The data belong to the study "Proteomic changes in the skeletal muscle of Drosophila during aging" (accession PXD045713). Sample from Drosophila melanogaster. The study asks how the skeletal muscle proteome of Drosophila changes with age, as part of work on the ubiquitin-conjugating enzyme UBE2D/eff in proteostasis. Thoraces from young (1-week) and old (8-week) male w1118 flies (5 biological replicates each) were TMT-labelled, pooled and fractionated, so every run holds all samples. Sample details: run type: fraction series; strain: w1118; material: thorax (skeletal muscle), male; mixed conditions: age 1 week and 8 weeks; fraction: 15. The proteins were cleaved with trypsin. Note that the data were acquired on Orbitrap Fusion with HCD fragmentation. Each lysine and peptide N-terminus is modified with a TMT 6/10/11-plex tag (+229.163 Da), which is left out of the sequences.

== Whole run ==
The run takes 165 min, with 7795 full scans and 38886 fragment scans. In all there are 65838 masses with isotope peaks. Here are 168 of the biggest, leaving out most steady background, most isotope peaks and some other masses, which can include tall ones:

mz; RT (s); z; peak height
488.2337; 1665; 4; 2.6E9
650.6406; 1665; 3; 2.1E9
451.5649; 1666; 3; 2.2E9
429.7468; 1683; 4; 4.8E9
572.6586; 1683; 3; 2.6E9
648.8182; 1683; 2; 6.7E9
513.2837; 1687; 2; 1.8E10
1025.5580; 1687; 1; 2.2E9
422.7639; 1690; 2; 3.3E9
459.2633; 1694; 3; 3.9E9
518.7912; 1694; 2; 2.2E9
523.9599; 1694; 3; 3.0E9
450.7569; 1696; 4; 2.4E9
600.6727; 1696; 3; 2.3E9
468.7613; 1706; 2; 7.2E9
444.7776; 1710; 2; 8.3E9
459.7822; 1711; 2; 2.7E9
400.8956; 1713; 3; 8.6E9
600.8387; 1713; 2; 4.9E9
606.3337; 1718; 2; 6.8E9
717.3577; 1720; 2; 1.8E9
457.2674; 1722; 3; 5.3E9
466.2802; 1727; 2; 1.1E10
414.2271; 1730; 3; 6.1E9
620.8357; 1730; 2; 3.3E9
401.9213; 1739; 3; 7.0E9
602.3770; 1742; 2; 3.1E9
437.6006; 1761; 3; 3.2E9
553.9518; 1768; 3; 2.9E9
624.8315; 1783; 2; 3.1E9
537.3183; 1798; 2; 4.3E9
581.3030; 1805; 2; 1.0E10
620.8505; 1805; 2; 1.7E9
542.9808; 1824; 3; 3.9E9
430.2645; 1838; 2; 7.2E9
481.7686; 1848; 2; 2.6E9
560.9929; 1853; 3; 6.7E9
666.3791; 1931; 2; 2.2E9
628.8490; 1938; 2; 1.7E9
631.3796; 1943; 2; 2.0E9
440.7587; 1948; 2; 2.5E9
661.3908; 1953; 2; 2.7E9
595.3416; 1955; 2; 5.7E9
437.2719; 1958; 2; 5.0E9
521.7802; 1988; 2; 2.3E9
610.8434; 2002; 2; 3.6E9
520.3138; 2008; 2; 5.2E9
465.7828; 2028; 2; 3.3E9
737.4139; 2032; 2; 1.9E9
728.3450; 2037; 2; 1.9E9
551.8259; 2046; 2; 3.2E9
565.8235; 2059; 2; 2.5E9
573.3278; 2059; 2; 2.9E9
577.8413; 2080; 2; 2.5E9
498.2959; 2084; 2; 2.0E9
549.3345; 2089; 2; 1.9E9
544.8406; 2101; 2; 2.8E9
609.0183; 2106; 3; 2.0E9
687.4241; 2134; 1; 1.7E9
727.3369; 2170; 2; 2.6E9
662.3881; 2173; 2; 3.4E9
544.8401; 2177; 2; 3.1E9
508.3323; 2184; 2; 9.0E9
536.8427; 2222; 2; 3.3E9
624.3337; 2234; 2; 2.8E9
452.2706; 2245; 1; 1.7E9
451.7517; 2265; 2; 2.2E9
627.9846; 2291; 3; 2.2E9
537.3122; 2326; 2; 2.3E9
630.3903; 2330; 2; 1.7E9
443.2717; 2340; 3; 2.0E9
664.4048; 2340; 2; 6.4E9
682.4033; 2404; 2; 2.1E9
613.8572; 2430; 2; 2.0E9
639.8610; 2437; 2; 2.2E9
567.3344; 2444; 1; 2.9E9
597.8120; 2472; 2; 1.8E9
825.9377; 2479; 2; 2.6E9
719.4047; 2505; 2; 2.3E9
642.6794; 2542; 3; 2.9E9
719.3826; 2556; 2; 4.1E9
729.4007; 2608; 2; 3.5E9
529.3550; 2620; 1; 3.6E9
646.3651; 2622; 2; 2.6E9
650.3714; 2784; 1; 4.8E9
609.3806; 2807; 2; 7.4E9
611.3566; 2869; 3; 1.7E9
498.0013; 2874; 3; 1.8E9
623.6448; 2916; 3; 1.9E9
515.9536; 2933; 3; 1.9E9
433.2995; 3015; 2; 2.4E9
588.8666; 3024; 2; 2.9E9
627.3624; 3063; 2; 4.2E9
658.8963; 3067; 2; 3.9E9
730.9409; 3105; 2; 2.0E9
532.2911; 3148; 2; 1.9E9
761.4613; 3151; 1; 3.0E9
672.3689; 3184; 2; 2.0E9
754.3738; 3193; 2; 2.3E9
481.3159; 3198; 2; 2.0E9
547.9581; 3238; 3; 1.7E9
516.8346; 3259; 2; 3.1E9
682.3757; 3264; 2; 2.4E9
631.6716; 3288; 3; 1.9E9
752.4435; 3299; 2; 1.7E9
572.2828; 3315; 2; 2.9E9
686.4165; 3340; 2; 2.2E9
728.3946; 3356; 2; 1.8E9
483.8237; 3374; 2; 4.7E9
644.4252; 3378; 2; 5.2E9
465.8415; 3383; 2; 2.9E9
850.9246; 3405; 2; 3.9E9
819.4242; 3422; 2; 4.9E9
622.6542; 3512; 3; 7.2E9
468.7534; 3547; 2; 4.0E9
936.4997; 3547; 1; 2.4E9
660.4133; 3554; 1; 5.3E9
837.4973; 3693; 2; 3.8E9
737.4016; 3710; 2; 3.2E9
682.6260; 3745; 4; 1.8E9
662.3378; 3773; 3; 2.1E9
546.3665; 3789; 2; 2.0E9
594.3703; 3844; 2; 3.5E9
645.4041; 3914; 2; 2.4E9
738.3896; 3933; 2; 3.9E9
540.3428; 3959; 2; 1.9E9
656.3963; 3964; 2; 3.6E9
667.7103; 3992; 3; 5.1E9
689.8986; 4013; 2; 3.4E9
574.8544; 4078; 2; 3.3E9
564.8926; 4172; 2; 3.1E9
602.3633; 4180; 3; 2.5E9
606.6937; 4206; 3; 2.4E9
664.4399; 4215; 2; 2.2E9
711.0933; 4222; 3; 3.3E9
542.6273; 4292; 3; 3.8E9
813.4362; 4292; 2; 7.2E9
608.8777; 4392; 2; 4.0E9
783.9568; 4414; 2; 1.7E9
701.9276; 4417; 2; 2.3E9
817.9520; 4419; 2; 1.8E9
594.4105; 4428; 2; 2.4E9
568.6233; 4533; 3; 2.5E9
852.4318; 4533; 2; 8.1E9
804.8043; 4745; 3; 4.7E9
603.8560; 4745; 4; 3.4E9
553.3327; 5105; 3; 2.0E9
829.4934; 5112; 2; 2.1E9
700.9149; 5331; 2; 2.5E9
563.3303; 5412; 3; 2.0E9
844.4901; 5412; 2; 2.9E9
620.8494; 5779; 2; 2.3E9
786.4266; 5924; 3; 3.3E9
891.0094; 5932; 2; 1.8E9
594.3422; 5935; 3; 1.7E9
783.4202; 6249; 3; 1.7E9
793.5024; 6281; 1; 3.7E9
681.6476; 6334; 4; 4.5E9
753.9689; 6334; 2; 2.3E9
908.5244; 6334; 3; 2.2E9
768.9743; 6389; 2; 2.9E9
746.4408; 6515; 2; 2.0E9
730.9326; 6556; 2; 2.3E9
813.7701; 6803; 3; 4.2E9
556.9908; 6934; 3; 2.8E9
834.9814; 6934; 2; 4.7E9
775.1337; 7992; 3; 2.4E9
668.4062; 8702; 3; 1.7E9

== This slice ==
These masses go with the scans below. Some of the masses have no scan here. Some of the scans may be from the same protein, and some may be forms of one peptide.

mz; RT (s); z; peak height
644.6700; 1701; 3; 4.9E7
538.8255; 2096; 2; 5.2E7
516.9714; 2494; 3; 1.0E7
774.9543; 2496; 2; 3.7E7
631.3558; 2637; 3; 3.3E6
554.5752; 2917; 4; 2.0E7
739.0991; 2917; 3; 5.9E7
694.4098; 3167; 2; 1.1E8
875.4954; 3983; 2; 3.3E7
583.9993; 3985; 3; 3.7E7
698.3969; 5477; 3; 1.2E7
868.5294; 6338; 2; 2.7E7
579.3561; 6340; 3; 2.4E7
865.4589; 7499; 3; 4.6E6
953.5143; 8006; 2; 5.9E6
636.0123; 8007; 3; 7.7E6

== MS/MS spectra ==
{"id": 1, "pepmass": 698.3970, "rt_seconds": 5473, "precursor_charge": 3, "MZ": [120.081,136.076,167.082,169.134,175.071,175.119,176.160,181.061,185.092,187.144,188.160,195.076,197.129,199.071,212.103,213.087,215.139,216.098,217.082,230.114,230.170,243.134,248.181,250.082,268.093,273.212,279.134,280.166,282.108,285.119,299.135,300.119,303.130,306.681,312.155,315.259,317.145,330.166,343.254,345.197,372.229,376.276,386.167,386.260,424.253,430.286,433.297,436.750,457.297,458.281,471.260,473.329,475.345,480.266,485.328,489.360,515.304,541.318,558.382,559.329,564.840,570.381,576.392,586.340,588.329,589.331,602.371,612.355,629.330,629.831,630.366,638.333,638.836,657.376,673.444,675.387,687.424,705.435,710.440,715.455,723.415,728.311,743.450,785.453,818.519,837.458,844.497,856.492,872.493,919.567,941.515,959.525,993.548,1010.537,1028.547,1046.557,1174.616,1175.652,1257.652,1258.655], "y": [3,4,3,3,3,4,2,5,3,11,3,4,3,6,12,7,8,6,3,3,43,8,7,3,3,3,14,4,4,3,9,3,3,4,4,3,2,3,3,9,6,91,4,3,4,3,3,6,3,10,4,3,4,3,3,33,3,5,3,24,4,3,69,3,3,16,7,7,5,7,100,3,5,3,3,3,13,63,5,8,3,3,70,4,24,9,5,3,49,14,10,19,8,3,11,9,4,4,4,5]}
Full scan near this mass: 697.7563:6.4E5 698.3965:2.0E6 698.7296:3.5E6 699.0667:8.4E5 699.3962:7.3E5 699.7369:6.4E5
Peak assignments:
175.07 → internal-SS
187.14 → internal-LT-CO
197.13 → internal-LT-H2O
199.07 → internal-ES-H2O
212.10 → internal-QT-H2O
215.14 → internal-LT
216.10 → internal-SQ
217.08 → internal-ES
230.11 → internal-QT
230.17 → tag ion
243.13 → internal-IE
285.12 → internal-SSQ-H2O
299.14 → internal-SQT-H2O
303.13 → internal-SSQ
312.16 → internal-IES-H2O
317.15 → internal-SQT
330.17 → internal-IES
345.20 → b1
376.28 → y1
430.29 → a2
458.28 → b2
489.36 → y2
541.32 → b3-H2O
558.38 → y3-H2O
559.33 → b3
576.39 → y3
602.37 → a4
612.36 → b4-H2O
630.37 → b4
687.42 → y4-H2O
705.44 → y4
715.46 → a5
743.45 → b5
818.52 → y5
844.50 → a6
872.49 → b6
919.57 → y6
941.52 → b7-H2O
959.53 → b7
1028.55 → b8-H2O
1046.56 → b8
1174.62 → b9
1257.65 → b10-H2O
1258.66 → b10-H2O isotope
ID: DLTAIESSQTLESLK
Confidence: 0.99
Protein: LP13643p (casp-RB, F0JAP4)

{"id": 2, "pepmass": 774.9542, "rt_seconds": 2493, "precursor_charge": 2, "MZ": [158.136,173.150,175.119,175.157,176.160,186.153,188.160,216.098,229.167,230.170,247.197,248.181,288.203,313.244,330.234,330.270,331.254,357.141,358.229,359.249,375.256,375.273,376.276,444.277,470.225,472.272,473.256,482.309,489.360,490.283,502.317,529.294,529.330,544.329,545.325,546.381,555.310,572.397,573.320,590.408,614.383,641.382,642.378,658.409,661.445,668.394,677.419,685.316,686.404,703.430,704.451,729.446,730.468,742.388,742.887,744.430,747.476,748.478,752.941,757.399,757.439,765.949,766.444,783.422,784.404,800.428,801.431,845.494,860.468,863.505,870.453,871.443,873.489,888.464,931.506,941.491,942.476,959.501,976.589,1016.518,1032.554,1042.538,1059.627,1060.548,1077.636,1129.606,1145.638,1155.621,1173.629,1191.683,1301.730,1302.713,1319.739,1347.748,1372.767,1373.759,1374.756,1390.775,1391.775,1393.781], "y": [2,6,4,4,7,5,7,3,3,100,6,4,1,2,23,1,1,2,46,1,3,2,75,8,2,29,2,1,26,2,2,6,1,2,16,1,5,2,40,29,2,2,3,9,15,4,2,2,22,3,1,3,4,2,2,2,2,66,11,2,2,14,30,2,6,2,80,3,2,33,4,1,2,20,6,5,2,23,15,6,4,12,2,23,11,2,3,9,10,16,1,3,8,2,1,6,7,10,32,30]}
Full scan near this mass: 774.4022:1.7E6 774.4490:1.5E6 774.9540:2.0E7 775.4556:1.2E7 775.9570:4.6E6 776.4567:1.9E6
Peak assignments:
216.10 → internal-NT
230.17 → tag ion
330.23 → a1
358.23 → b1
359.25 → y1-NH3
376.28 → y1
444.28 → a2
472.27 → b2
489.36 → y2
545.33 → a3
555.31 → b3-H2O
572.40 → y3-H2O
573.32 → b3
590.41 → y3
658.41 → a4
661.45 → y4
668.39 → b4-H2O
686.40 → b4
730.47 → y5-H2O
748.48 → y5
765.95 → precursor-H2O++
766.44 → precursor-NH3++
783.42 → b5-H2O
784.40 → b5-NH3
801.43 → b5
845.49 → y6-H2O
860.47 → a6
863.51 → y6
870.45 → b6-H2O
871.44 → b6-NH3
888.46 → b6
931.51 → a7
941.49 → b7-H2O
942.48 → b7-NH3
959.50 → b7
976.59 → y7
1032.55 → a8
1042.54 → b8-H2O
1059.63 → y8-H2O
1060.55 → b8
1077.64 → y8
1145.64 → a9
1155.62 → b9-H2O
1173.63 → b9
1191.68 → y9
ID: QNTIDSATIK
Confidence: 0.99
Protein: MAP/microtubule affinity-regulating kinase 3 (par-1, E1JGN0)

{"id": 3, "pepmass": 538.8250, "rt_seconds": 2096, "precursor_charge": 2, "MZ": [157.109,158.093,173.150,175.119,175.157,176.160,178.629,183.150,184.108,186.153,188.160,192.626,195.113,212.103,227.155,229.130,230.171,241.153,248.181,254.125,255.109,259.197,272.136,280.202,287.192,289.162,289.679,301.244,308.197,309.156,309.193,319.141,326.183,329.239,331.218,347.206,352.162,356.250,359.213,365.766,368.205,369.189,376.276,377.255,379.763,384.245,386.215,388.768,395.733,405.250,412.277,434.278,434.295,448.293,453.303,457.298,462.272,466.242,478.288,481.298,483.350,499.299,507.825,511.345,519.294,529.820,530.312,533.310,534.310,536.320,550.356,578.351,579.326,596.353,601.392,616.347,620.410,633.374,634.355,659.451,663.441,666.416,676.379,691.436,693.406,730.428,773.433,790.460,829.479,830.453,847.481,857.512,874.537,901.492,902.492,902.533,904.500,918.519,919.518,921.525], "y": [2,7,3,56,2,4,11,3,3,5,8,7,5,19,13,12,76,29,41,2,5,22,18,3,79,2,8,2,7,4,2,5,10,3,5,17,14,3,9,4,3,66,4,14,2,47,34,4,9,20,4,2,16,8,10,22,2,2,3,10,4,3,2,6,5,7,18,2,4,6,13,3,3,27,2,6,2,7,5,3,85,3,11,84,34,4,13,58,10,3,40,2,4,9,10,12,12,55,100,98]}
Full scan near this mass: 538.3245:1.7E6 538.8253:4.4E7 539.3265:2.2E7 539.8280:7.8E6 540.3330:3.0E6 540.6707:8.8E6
Peak assignments:
157.11 → y1-H2O
158.09 → y1-NH3
175.12 → y1
184.11 → internal-PN-CO
195.11 → internal-PP
212.10 → internal-PN
230.17 → tag ion
259.20 → a1
272.14 → y2-NH3
287.19 → b1
289.16 → y2
308.20 → internal-PPI
347.21 → y6++
356.25 → a2
368.21 → y3-H2O
369.19 → y3-NH3
384.25 → b2
386.22 → y3
395.73 → y7++
405.25 → internal-PPPI
453.30 → a3
481.30 → b3
499.30 → y4
519.29 → internal-PPIPN
529.82 → precursor-H2O++
530.31 → precursor-NH3++
550.36 → a4
578.35 → b4
579.33 → y5-NH3
596.35 → y5
616.35 → internal-PPPIPN
663.44 → a5
676.38 → y6-NH3
691.44 → b5
693.41 → y6
773.43 → y7-NH3
790.46 → y7
874.54 → a7
902.53 → b7
ID: GPPPIPNR
Confidence: 0.99
Protein: phosphoinositide 5-phosphatase (Synj, Q5U0V7)

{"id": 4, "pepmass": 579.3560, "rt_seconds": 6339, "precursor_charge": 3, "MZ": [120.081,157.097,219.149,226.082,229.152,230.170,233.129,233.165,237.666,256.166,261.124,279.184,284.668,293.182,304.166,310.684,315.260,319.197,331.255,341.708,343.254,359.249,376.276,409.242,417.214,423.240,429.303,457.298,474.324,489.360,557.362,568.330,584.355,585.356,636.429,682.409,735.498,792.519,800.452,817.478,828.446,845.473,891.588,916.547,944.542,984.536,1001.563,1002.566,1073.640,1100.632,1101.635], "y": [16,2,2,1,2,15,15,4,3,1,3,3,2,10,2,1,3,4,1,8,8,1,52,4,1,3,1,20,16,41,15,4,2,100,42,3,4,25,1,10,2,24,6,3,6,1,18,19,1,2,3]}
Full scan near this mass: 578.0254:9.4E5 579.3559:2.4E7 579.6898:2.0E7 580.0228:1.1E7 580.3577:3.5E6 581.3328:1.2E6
Peak assignments:
120.08 → imm(F)
157.10 → internal-VG
230.17 → tag ion
233.13 → internal-PY-CO
256.17 → internal-VGV
261.12 → internal-PY
304.17 → internal-GVF
315.26 → a1
343.25 → b1
359.25 → y1-NH3
376.28 → y1
417.21 → internal-PYVG
429.30 → a2
457.30 → b2
489.36 → y2
557.36 → a3
568.33 → b3-NH3
585.36 → b3
636.43 → y3
682.41 → b4
735.50 → y4
792.52 → y5
817.48 → a5
828.45 → b5-NH3
845.47 → b5
891.59 → y6
916.55 → a6
944.54 → b6
984.54 → b7-NH3
1001.56 → b7
1002.57 → b7 isotope
1100.63 → b8
1101.64 → b8 isotope
ID: LNQPYVGVFLK
Confidence: 0.99
Protein: Lon protease homolog, mitochondrial (Lon, Q7KUT2)

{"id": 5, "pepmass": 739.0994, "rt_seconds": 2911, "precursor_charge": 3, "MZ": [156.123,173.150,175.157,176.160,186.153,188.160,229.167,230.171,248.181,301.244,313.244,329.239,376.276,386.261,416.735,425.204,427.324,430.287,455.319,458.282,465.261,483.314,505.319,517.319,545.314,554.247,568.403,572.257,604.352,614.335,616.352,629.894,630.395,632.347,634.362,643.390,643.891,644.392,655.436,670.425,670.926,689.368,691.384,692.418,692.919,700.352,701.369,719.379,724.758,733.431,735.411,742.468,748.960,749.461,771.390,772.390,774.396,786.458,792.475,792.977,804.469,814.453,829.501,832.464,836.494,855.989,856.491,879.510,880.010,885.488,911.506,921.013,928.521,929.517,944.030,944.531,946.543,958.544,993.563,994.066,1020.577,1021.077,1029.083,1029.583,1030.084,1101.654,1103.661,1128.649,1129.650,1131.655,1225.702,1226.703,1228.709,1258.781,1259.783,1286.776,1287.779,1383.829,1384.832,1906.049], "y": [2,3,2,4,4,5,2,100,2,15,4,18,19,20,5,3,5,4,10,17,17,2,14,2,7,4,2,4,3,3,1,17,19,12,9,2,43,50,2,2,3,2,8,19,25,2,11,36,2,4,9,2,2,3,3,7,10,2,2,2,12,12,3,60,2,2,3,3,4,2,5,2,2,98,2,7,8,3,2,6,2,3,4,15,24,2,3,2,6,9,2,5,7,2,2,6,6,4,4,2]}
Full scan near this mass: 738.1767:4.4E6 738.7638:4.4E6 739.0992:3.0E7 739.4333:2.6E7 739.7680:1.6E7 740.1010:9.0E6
Peak assignments:
230.17 → tag ion
301.24 → a1
329.24 → b1
376.28 → y1
416.74 → y5++
425.20 → internal-PPTE
427.32 → internal-PK-CO
430.29 → a2
455.32 → internal-PK
458.28 → b2
465.26 → y6++
505.32 → y2
517.32 → a3
545.31 → b3
554.25 → internal-PPTEE
568.40 → internal-LPK
604.35 → a4
614.34 → b4-H2O
616.35 → y3-H2O
632.35 → b4
634.36 → y3
643.89 → b8++
644.39 → b8++ isotope
655.44 → internal-SLPK
691.38 → a5
692.42 → b9++
692.92 → b9++ isotope
701.37 → b5-H2O
719.38 → b5
733.43 → precursor-NH3+++
735.41 → y4
748.96 → y9++
749.46 → y9++ isotope
792.48 → y10++
792.98 → y10++ isotope
804.47 → a6
814.45 → b6-H2O
832.46 → b6
855.99 → b12++
879.51 → y12++
880.01 → y12++ isotope
911.51 → b7-H2O
929.52 → b7
944.03 → y13++
1258.78 → a8
1259.78 → a8 isotope
1286.78 → b8
1287.78 → b8 isotope
1383.83 → b9
1384.83 → b9 isotope
ID: VESSSLPKPPTEEK
Confidence: 0.99
Protein: Lon protease homolog, mitochondrial (Lon, Q7KUT2)

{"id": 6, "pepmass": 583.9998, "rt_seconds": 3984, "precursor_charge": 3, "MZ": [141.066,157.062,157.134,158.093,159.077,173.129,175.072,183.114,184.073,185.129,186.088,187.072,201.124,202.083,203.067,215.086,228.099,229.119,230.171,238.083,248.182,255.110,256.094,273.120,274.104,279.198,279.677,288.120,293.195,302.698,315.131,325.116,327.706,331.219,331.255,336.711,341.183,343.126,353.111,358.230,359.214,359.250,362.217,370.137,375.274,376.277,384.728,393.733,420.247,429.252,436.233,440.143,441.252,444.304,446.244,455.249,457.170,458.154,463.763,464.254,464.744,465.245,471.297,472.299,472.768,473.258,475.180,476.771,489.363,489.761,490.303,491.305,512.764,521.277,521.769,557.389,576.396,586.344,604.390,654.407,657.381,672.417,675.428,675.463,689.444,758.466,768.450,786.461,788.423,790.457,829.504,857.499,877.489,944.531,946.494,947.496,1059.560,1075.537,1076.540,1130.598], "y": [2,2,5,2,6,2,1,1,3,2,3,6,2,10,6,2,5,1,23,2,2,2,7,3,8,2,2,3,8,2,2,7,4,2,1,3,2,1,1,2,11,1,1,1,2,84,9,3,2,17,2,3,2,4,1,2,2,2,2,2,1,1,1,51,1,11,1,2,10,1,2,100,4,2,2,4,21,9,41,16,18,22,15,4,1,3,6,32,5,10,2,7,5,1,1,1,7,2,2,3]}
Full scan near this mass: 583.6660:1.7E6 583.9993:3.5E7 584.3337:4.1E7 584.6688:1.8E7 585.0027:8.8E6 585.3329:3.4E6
Peak assignments:
230.17 → tag ion
288.12 → internal-TGE
358.23 → b1
359.25 → y1-NH3
376.28 → y1
455.25 → b2-H2O
473.26 → b2
489.36 → y2
576.40 → y3
586.34 → b3
657.38 → b4
675.46 → y4
788.42 → b5
946.49 → b7
947.50 → b7 isotope
1075.54 → b8
1076.54 → b8 isotope
ID: QDIAMTGEVSLK
Confidence: 0.99
Protein: Lon protease homolog, mitochondrial (Lon, Q7KUT2)
Apparently also in the isolation window: ELISNASDALEK (3+, m/z 583.34): b2 472.30, b4 672.42, y4 689.44, b5 786.46, b6 857.50, b7 944.53, b8 1059.56, b9 1130.60

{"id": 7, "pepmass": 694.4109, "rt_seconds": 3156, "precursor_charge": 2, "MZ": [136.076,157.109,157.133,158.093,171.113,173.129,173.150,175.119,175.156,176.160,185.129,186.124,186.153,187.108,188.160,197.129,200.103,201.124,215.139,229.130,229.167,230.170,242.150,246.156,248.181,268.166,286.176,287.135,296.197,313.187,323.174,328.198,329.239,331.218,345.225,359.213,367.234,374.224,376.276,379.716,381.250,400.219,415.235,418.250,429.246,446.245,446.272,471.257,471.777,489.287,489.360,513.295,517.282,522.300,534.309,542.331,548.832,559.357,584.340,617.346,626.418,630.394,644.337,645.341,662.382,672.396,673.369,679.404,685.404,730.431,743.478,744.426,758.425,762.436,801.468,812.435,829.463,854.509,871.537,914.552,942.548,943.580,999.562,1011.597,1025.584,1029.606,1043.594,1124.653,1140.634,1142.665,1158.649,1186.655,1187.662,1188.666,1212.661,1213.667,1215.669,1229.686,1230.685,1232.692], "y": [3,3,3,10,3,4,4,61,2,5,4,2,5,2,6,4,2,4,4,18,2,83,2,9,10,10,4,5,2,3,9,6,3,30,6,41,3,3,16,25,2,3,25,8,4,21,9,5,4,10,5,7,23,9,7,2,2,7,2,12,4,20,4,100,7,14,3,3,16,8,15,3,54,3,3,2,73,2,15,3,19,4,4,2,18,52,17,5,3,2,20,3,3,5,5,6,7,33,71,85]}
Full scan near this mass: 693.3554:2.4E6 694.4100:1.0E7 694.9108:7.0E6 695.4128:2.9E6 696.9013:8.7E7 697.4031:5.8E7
Peak assignments:
157.11 → y1-H2O
157.13 → internal-IA-CO
158.09 → y1-NH3
171.11 → internal-VA
173.13 → internal-TV-CO
175.12 → y1
185.13 → internal-IA
197.13 → internal-LT-H2O
200.10 → internal-AQ
201.12 → internal-TV
215.14 → internal-LT
229.13 → y2-NH3
230.17 → tag ion
242.15 → internal-QI
246.16 → y2
268.17 → internal-ALT-H2O
286.18 → internal-ALT
287.14 → internal-SAQ
313.19 → internal-AQI
328.20 → y3-NH3
331.22 → a1
345.23 → y3
359.21 → b1
400.22 → internal-SAQI
418.25 → a2
429.25 → y4-NH3
446.25 → b2
446.27 → y4
489.29 → a3
517.28 → b3
542.33 → y5-NH3
559.36 → y5
617.35 → a4
630.39 → y6
645.34 → b4
685.40 → precursor-H2O++
730.43 → a5
743.48 → y7
758.43 → b5
801.47 → a6
812.44 → b6-NH3
829.46 → b6
854.51 → y8-NH3
871.54 → y8
914.55 → a7
942.55 → b7
1011.60 → y10-H2O
1025.58 → b8-H2O
1029.61 → y10
1043.59 → b8
1124.65 → b9-H2O
1142.67 → b9
ID: ESAQIALTVAR
Confidence: 0.99
Protein: Lon protease homolog, mitochondrial (Lon, Q7KUT2)

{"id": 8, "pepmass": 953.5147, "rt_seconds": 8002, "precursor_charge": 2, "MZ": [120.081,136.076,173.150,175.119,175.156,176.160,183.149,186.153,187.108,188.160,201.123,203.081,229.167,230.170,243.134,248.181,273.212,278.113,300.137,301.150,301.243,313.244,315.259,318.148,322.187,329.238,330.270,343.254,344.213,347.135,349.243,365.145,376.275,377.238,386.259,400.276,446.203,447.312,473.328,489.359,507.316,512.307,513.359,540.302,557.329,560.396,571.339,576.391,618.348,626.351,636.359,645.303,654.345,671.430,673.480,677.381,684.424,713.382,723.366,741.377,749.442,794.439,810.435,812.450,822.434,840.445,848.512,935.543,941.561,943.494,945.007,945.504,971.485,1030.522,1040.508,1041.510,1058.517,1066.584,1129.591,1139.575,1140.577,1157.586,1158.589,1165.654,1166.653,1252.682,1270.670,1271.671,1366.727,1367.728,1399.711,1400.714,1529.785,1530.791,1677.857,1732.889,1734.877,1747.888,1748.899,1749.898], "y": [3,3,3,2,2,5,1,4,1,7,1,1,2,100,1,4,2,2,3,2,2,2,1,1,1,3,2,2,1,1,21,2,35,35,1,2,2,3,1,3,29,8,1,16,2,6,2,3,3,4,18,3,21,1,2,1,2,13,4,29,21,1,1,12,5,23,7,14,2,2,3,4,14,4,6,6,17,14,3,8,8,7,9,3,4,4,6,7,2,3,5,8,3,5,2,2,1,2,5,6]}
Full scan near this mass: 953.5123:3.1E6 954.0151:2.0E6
Peak assignments:
120.08 → imm(F)
136.08 → imm(Y)
187.11 → internal-SV
230.17 → tag ion
243.13 → internal-LE
278.11 → internal-YN
300.14 → internal-SVM-H2O
301.15 → internal-NSV
318.15 → internal-SVM
347.14 → internal-YNS-H2O
349.24 → a1
365.15 → internal-YNS
376.28 → y1
377.24 → b1
507.32 → y2
512.31 → a2
540.30 → b2
618.35 → y3-H2O
626.35 → a3
636.36 → y3
654.35 → b3
713.38 → a4
723.37 → b4-H2O
741.38 → b4
749.44 → y4
812.45 → a5
822.43 → b5-H2O
840.45 → b5
848.51 → y5
935.54 → y6
943.49 → a6
945.01 → precursor-NH3++
945.50 → precursor-NH3++ isotope
971.49 → b6
1030.52 → a7
1040.51 → b7-H2O
1041.51 → b7-H2O isotope
1058.52 → b7
1066.58 → y7
1129.59 → a8
1139.58 → b8-H2O
1140.58 → b8-H2O isotope
1157.59 → b8
1158.59 → b8 isotope
1165.65 → y8
1252.68 → y9
1270.67 → b9
1271.67 → b9 isotope
1366.73 → y10
1367.73 → y10 isotope
1399.71 → b10
1400.71 → b10 isotope
1529.79 → y11
1530.79 → y11 isotope
ID: FYNSVMSVLEMK
Confidence: 0.99
Protein: Probable prefoldin subunit 5 (Pfdn5, Q9VCZ8)

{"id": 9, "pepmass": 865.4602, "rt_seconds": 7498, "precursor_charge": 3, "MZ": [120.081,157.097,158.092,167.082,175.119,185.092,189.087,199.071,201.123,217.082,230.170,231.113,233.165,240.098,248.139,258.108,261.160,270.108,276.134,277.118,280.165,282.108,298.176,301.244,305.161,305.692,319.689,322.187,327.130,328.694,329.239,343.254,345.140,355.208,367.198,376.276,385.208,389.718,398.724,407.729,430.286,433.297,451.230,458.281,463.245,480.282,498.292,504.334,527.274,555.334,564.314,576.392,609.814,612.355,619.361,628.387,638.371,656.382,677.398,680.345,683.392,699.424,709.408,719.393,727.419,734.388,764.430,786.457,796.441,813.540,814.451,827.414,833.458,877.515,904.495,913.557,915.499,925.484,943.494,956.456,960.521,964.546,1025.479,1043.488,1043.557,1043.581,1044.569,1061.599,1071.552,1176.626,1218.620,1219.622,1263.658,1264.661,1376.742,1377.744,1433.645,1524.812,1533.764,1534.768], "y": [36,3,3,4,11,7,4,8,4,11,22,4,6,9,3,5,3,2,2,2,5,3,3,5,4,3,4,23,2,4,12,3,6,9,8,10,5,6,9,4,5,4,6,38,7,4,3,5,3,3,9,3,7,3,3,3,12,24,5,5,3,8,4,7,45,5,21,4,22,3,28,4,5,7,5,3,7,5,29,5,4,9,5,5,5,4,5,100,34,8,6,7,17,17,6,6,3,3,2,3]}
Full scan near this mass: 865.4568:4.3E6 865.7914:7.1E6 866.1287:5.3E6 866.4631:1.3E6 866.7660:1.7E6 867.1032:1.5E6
Peak assignments:
120.08 → imm(F)
157.10 → internal-PS-CO
158.09 → y1-NH3
167.08 → internal-PS-H2O
175.12 → y1
185.09 → internal-PS
189.09 → internal-SE-CO
199.07 → internal-SE-H2O
201.12 → internal-LS
217.08 → internal-SE
230.17 → tag ion
233.17 → internal-FL-CO
240.10 → internal-EQ-H2O
248.14 → internal-QF-CO
258.11 → internal-EQ
261.16 → internal-FL
276.13 → internal-QF
277.12 → internal-EF
280.17 → internal-PSI-H2O
298.18 → internal-PSI
301.24 → a1
305.16 → y2-NH3
322.19 → y2
327.13 → internal-SEQ-H2O
329.24 → b1
345.14 → internal-SEQ
385.21 → internal-PSIS
430.29 → a2
451.23 → y3
458.28 → b2
498.29 → internal-PSISI
555.33 → b3
564.31 → y4
628.39 → a4
638.37 → b4-H2O
656.38 → b4
677.40 → y5
699.42 → a5
709.41 → b5-H2O
727.42 → b5
764.43 → y6
786.46 → a6
796.44 → b6-H2O
814.45 → b6
877.52 → y7
915.50 → a7
925.48 → b7-H2O
943.49 → b7
964.55 → y8
1043.56 → a8
1043.58 → y9-H2O
1044.57 → y9-NH3
1061.60 → y9
1071.55 → b8
1176.63 → y10
1218.62 → b9
1219.62 → b9 isotope
1263.66 → y11
1264.66 → y11 isotope
1376.74 → y12
1377.74 → y12 isotope
1533.76 → b12
1534.77 → b12 isotope
ID: VEPTASEQFLSDPSISIIEFR
Confidence: 0.99
Protein: Serine/threonine-protein kinase Wnk (Wnk, M9PGC5)
Apparently also in the isolation window: SFSEFESFEGGFLAVDDAGK (3+, m/z 866.43): y1 376.28, y2 433.30, y3 504.33, y4 619.36, b4 680.35, y5 734.39, b5 827.41, y6 833.46, y7 904.50, b6 956.46, b7 1043.49, b11 1433.65

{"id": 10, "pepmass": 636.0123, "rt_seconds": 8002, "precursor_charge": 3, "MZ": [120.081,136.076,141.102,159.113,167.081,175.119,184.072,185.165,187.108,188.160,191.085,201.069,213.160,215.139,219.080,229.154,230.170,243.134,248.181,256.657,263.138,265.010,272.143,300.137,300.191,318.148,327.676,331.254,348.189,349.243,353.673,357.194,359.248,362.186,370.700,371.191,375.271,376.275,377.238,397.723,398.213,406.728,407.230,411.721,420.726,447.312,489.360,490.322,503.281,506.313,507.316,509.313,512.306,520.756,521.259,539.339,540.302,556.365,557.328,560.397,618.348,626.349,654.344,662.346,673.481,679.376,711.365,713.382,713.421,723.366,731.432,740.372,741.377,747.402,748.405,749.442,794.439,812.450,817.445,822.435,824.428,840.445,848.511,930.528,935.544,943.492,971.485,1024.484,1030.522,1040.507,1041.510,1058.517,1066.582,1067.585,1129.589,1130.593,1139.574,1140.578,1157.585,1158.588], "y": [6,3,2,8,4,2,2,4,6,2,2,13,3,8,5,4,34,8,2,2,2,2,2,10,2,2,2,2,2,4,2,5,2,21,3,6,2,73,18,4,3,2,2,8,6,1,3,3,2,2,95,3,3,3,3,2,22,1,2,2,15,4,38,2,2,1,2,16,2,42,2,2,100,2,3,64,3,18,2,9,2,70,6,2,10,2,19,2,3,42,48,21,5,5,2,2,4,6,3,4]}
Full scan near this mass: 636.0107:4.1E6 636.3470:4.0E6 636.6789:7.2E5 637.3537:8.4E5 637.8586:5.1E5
Same neutral mass as scan 8, in a different charge state and at about the same time. Shared peaks include that scan's b7, b8, y1, y2, y4, y5, y6 and y7.
Peak assignments:
120.08 → imm(F)
136.08 → imm(Y)
159.11 → internal-SV-CO
185.17 → internal-VL-CO
187.11 → internal-SV
191.09 → internal-MS-CO
201.07 → internal-MS-H2O
213.16 → internal-VL
215.14 → internal-LE-CO
219.08 → internal-MS
230.17 → tag ion
243.13 → internal-LE
300.14 → internal-SVM-H2O
300.19 → internal-SVL
318.15 → internal-SVM
349.24 → a1
359.25 → y1-NH3
376.28 → y1
377.24 → b1
507.32 → y2
512.31 → a2
540.30 → b2
618.35 → y3-H2O
626.35 → a3
654.34 → b3
713.38 → a4
723.37 → b4-H2O
731.43 → y4-H2O
741.38 → b4
749.44 → y4
812.45 → a5
822.44 → b5-H2O
840.45 → b5
848.51 → y5
935.54 → y6
943.49 → a6
971.49 → b6
1030.52 → a7
1040.51 → b7-H2O
1041.51 → b7-H2O isotope
1058.52 → b7
1066.58 → y7
1067.59 → y7 isotope
1129.59 → a8
1130.59 → a8 isotope
1139.57 → b8-H2O
1140.58 → b8-H2O isotope
1157.59 → b8
1158.59 → b8 isotope
ID: FYNSVMSVLEMK
Confidence: 0.99
Protein: Probable prefoldin subunit 5 (Pfdn5, Q9VCZ8)

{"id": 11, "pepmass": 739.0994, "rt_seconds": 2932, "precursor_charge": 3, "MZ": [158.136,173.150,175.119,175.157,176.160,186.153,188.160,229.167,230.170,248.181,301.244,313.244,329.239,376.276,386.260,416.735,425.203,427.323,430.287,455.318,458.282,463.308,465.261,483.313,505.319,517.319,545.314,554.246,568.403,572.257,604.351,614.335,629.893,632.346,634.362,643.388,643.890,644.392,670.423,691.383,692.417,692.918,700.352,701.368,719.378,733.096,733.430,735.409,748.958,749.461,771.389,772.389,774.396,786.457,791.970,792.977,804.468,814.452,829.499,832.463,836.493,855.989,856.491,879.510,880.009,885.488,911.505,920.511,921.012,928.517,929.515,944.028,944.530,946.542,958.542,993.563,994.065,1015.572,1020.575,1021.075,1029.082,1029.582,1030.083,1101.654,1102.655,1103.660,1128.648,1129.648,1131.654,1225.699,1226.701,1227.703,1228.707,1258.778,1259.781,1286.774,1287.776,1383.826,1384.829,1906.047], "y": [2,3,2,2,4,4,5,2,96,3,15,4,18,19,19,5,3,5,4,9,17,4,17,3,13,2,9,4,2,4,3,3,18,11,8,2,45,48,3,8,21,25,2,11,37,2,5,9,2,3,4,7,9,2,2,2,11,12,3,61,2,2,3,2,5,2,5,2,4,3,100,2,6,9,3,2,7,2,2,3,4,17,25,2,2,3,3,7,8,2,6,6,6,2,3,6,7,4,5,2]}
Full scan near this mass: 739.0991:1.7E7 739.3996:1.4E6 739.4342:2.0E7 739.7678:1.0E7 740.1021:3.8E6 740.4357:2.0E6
The same precursor as scan 5 and at about the same time. Recurring here: that scan's y2, y3, y4, y5++, y6++, y9++, y12++ and y13++.
Peak assignments:
230.17 → tag ion
301.24 → a1
329.24 → b1
376.28 → y1
416.74 → y5++
425.20 → internal-PPTE
427.32 → internal-PK-CO
430.29 → a2
455.32 → internal-PK
458.28 → b2
465.26 → y6++
505.32 → y2
517.32 → a3
545.31 → b3
554.25 → internal-PPTEE
568.40 → internal-LPK
604.35 → a4
614.34 → b4-H2O
632.35 → b4
634.36 → y3
643.89 → b8++
644.39 → b8++ isotope
691.38 → a5
692.42 → b9++
692.92 → b9++ isotope
701.37 → b5-H2O
719.38 → b5
733.10 → precursor-H2O+++
733.43 → precursor-NH3+++
735.41 → y4
748.96 → y9++
749.46 → y9++ isotope
804.47 → a6
814.45 → b6-H2O
832.46 → b6
855.99 → b12++
856.49 → b12++ isotope
879.51 → y12++
880.01 → y12++ isotope
911.51 → b7-H2O
920.51 → b13++
921.01 → b13++ isotope
929.52 → b7
944.03 → y13++
1258.78 → a8
1259.78 → a8 isotope
1286.77 → b8
1287.78 → b8 isotope
1383.83 → b9
1384.83 → b9 isotope
ID: VESSSLPKPPTEEK
Confidence: 0.99
Protein: Lon protease homolog, mitochondrial (Lon, Q7KUT2)

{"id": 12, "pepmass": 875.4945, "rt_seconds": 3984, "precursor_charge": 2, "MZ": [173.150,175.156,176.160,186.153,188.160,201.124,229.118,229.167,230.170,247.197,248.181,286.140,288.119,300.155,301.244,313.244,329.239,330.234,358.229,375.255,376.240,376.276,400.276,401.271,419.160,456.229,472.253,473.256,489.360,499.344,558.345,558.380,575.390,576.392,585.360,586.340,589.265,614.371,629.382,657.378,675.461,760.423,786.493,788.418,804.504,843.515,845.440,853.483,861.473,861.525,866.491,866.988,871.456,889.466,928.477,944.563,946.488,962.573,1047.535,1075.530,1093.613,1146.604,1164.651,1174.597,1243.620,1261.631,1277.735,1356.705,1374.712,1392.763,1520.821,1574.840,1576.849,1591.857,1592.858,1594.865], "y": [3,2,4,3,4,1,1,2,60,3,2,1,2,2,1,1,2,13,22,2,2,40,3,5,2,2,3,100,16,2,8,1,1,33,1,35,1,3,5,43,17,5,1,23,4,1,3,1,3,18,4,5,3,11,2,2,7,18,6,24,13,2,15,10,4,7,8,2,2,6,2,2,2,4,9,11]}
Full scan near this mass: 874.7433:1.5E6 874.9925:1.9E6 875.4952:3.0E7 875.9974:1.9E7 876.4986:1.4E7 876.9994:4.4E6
The same neutral mass as scan 6, at another charge and at about the same time. The peaks in common include that scan's b4, b5, b7, b8, y1, y2, y3 and y4.
Peak assignments:
201.12 → internal-SL
229.12 → internal-DI
230.17 → tag ion
286.14 → internal-GEV
288.12 → internal-TGE
300.16 → internal-DIA
330.23 → a1
358.23 → b1
376.28 → y1
419.16 → internal-MTGE
456.23 → b2-NH3
473.26 → b2
489.36 → y2
558.35 → a3
558.38 → y3-H2O
576.39 → y3
586.34 → b3
629.38 → a4
657.38 → b4
675.46 → y4
760.42 → a5
786.49 → y5-H2O
788.42 → b5
804.50 → y5
843.52 → y6-H2O
861.47 → a6
861.53 → y6
866.49 → precursor-H2O++
866.99 → precursor-NH3++
871.46 → b6-H2O
889.47 → b6
928.48 → b7-H2O
944.56 → y7-H2O
946.49 → b7
962.57 → y7
1047.54 → a8
1075.53 → b8
1093.61 → y8
1146.60 → a9
1164.65 → y9
1174.60 → b9
1243.62 → b10-H2O
1261.63 → b10
1277.74 → y10
1356.71 → b11-H2O
1374.71 → b11
1392.76 → y11
ID: QDIAMTGEVSLK
Confidence: 0.99
Protein: Lon protease homolog, mitochondrial (Lon, Q7KUT2)

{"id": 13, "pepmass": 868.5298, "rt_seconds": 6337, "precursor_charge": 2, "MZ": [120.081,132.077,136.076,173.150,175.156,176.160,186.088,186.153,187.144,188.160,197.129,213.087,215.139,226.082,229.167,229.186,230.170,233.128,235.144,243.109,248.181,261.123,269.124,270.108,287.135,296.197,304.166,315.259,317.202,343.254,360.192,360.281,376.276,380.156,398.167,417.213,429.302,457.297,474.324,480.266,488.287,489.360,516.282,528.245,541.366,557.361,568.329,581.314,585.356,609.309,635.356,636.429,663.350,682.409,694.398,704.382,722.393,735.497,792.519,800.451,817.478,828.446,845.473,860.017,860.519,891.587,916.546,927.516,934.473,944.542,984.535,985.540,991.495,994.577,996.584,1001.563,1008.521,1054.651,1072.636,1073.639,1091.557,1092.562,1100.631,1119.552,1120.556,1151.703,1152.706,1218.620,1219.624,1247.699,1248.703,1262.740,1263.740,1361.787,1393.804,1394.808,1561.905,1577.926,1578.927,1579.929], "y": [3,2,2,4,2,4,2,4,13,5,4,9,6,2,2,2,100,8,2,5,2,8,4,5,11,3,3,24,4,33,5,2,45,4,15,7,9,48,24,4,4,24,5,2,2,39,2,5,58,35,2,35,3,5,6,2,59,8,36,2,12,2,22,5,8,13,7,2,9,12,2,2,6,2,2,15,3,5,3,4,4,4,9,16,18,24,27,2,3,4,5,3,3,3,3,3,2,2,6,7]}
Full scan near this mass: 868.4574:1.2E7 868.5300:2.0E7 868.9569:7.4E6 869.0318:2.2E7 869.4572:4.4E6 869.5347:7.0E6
Same neutral mass as scan 4, in a different charge state and at about the same time. Recurring here: scan 4's b7, b8, y1, y2, y3, y4, y5 and y6.
Peak assignments:
120.08 → imm(F)
136.08 → imm(Y)
230.17 → tag ion
233.13 → internal-PY-CO
243.11 → internal-NQ
261.12 → internal-PY
304.17 → internal-GVF
315.26 → a1
343.25 → b1
360.19 → internal-PYV
376.28 → y1
417.21 → internal-PYVG
429.30 → a2
457.30 → b2
489.36 → y2
516.28 → internal-PYVGV
557.36 → a3
568.33 → b3-NH3
585.36 → b3
636.43 → y3
663.35 → internal-PYVGVF
682.41 → b4
735.50 → y4
792.52 → y5
817.48 → a5
828.45 → b5-NH3
845.47 → b5
860.02 → precursor-NH3++
860.52 → precursor-NH3++ isotope
891.59 → y6
916.55 → a6
927.52 → b6-NH3
944.54 → b6
984.54 → b7-NH3
985.54 → b7-NH3 isotope
1001.56 → b7
1054.65 → y7
1072.64 → a8
1073.64 → a8 isotope
1100.63 → b8
1151.70 → y8
1152.71 → y8 isotope
1247.70 → b9
1248.70 → b9 isotope
1262.74 → y9-NH3
1263.74 → y9-NH3 isotope
1393.80 → y10
1394.81 → y10 isotope
ID: LNQPYVGVFLK
Confidence: 0.99
Protein: Lon protease homolog, mitochondrial (Lon, Q7KUT2)

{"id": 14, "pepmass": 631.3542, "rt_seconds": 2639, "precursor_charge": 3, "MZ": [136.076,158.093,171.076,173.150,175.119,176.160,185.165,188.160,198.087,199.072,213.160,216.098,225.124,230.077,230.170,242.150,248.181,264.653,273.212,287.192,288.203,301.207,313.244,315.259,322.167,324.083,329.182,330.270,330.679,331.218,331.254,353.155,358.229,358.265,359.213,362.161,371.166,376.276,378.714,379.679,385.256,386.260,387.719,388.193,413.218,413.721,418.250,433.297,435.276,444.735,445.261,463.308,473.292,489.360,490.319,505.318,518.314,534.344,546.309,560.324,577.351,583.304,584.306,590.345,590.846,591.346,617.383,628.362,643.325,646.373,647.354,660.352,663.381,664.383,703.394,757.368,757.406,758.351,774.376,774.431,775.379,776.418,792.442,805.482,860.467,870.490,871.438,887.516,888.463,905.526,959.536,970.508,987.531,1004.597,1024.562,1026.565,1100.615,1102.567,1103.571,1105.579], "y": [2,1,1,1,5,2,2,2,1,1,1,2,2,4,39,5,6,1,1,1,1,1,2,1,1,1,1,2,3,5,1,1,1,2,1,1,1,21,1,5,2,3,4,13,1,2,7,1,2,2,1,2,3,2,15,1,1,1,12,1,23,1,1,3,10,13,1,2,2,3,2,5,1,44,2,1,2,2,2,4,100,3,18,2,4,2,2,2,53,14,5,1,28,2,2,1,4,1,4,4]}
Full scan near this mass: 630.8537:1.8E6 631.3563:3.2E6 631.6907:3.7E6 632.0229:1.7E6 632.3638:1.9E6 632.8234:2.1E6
Peak assignments:
185.17 → internal-LV-CO
198.09 → internal-SQ-H2O
213.16 → internal-LV
216.10 → internal-SQ
230.08 → internal-ND
230.17 → tag ion
242.15 → internal-LQ
329.18 → internal-LQS
331.22 → b1
358.27 → y1-H2O
376.28 → y1
387.72 → y5-H2O++
418.25 → b2
473.29 → y2-NH3
490.32 → y2
518.31 → a3
546.31 → b3
560.32 → y3-NH3
577.35 → y3
643.33 → b4-NH3
646.37 → y4-H2O
647.35 → y4-NH3
660.35 → b4
664.38 → y4
757.37 → b5-H2O
758.35 → b5-NH3
774.43 → y5-H2O
775.38 → b5
792.44 → y5
860.47 → a6
871.44 → b6-NH3
887.52 → y6-H2O
888.46 → b6
905.53 → y6
959.54 → a7
970.51 → b7-NH3
987.53 → b7
1004.60 → y7
1100.62 → b8
ID: TSQNDLVLQSSNK
Confidence: 0.99
Protein: Eukaryotic initiation factor 4B (eIF4B, Q7PLL3)

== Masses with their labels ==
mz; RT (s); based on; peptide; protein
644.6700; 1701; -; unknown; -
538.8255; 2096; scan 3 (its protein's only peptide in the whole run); GPPPIPNR; Synj (rests on one peptide)
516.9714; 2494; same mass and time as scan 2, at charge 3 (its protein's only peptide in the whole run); QNTIDSATIK; par-1 (rests on one peptide)
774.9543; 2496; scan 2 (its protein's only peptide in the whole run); QNTIDSATIK; par-1 (rests on one peptide)
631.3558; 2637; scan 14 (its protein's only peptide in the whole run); TSQNDLVLQSSNK; eIF4B (rests on one peptide)
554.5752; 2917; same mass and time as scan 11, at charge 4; VESSSLPKPPTEEK; Lon
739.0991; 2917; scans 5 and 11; VESSSLPKPPTEEK; Lon
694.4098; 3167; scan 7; ESAQIALTVAR; Lon
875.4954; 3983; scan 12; QDIAMTGEVSLK; Lon
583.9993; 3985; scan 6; QDIAMTGEVSLK; Lon
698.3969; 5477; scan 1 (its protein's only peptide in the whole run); DLTAIESSQTLESLK; casp-RB (rests on one peptide)
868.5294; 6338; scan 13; LNQPYVGVFLK; Lon
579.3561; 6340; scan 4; LNQPYVGVFLK; Lon
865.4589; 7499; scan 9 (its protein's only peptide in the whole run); VEPTASEQFLSDPSISIIEFR; Wnk (rests on one peptide)
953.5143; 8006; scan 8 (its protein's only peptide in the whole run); FYNSVMSVLEMK; Pfdn5 (rests on one peptide)
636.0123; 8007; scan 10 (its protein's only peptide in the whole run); FYNSVMSVLEMK; Pfdn5 (rests on one peptide)

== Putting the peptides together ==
- Scans 4, 5, 6, 7, 11, 12 and 13: 4 peptides of Lon protease homolog, mitochondrial (Lon, Q7KUT2). These scans cover residues 129-139, 276-289, 855-865 and 918-929 of its 1024 residues.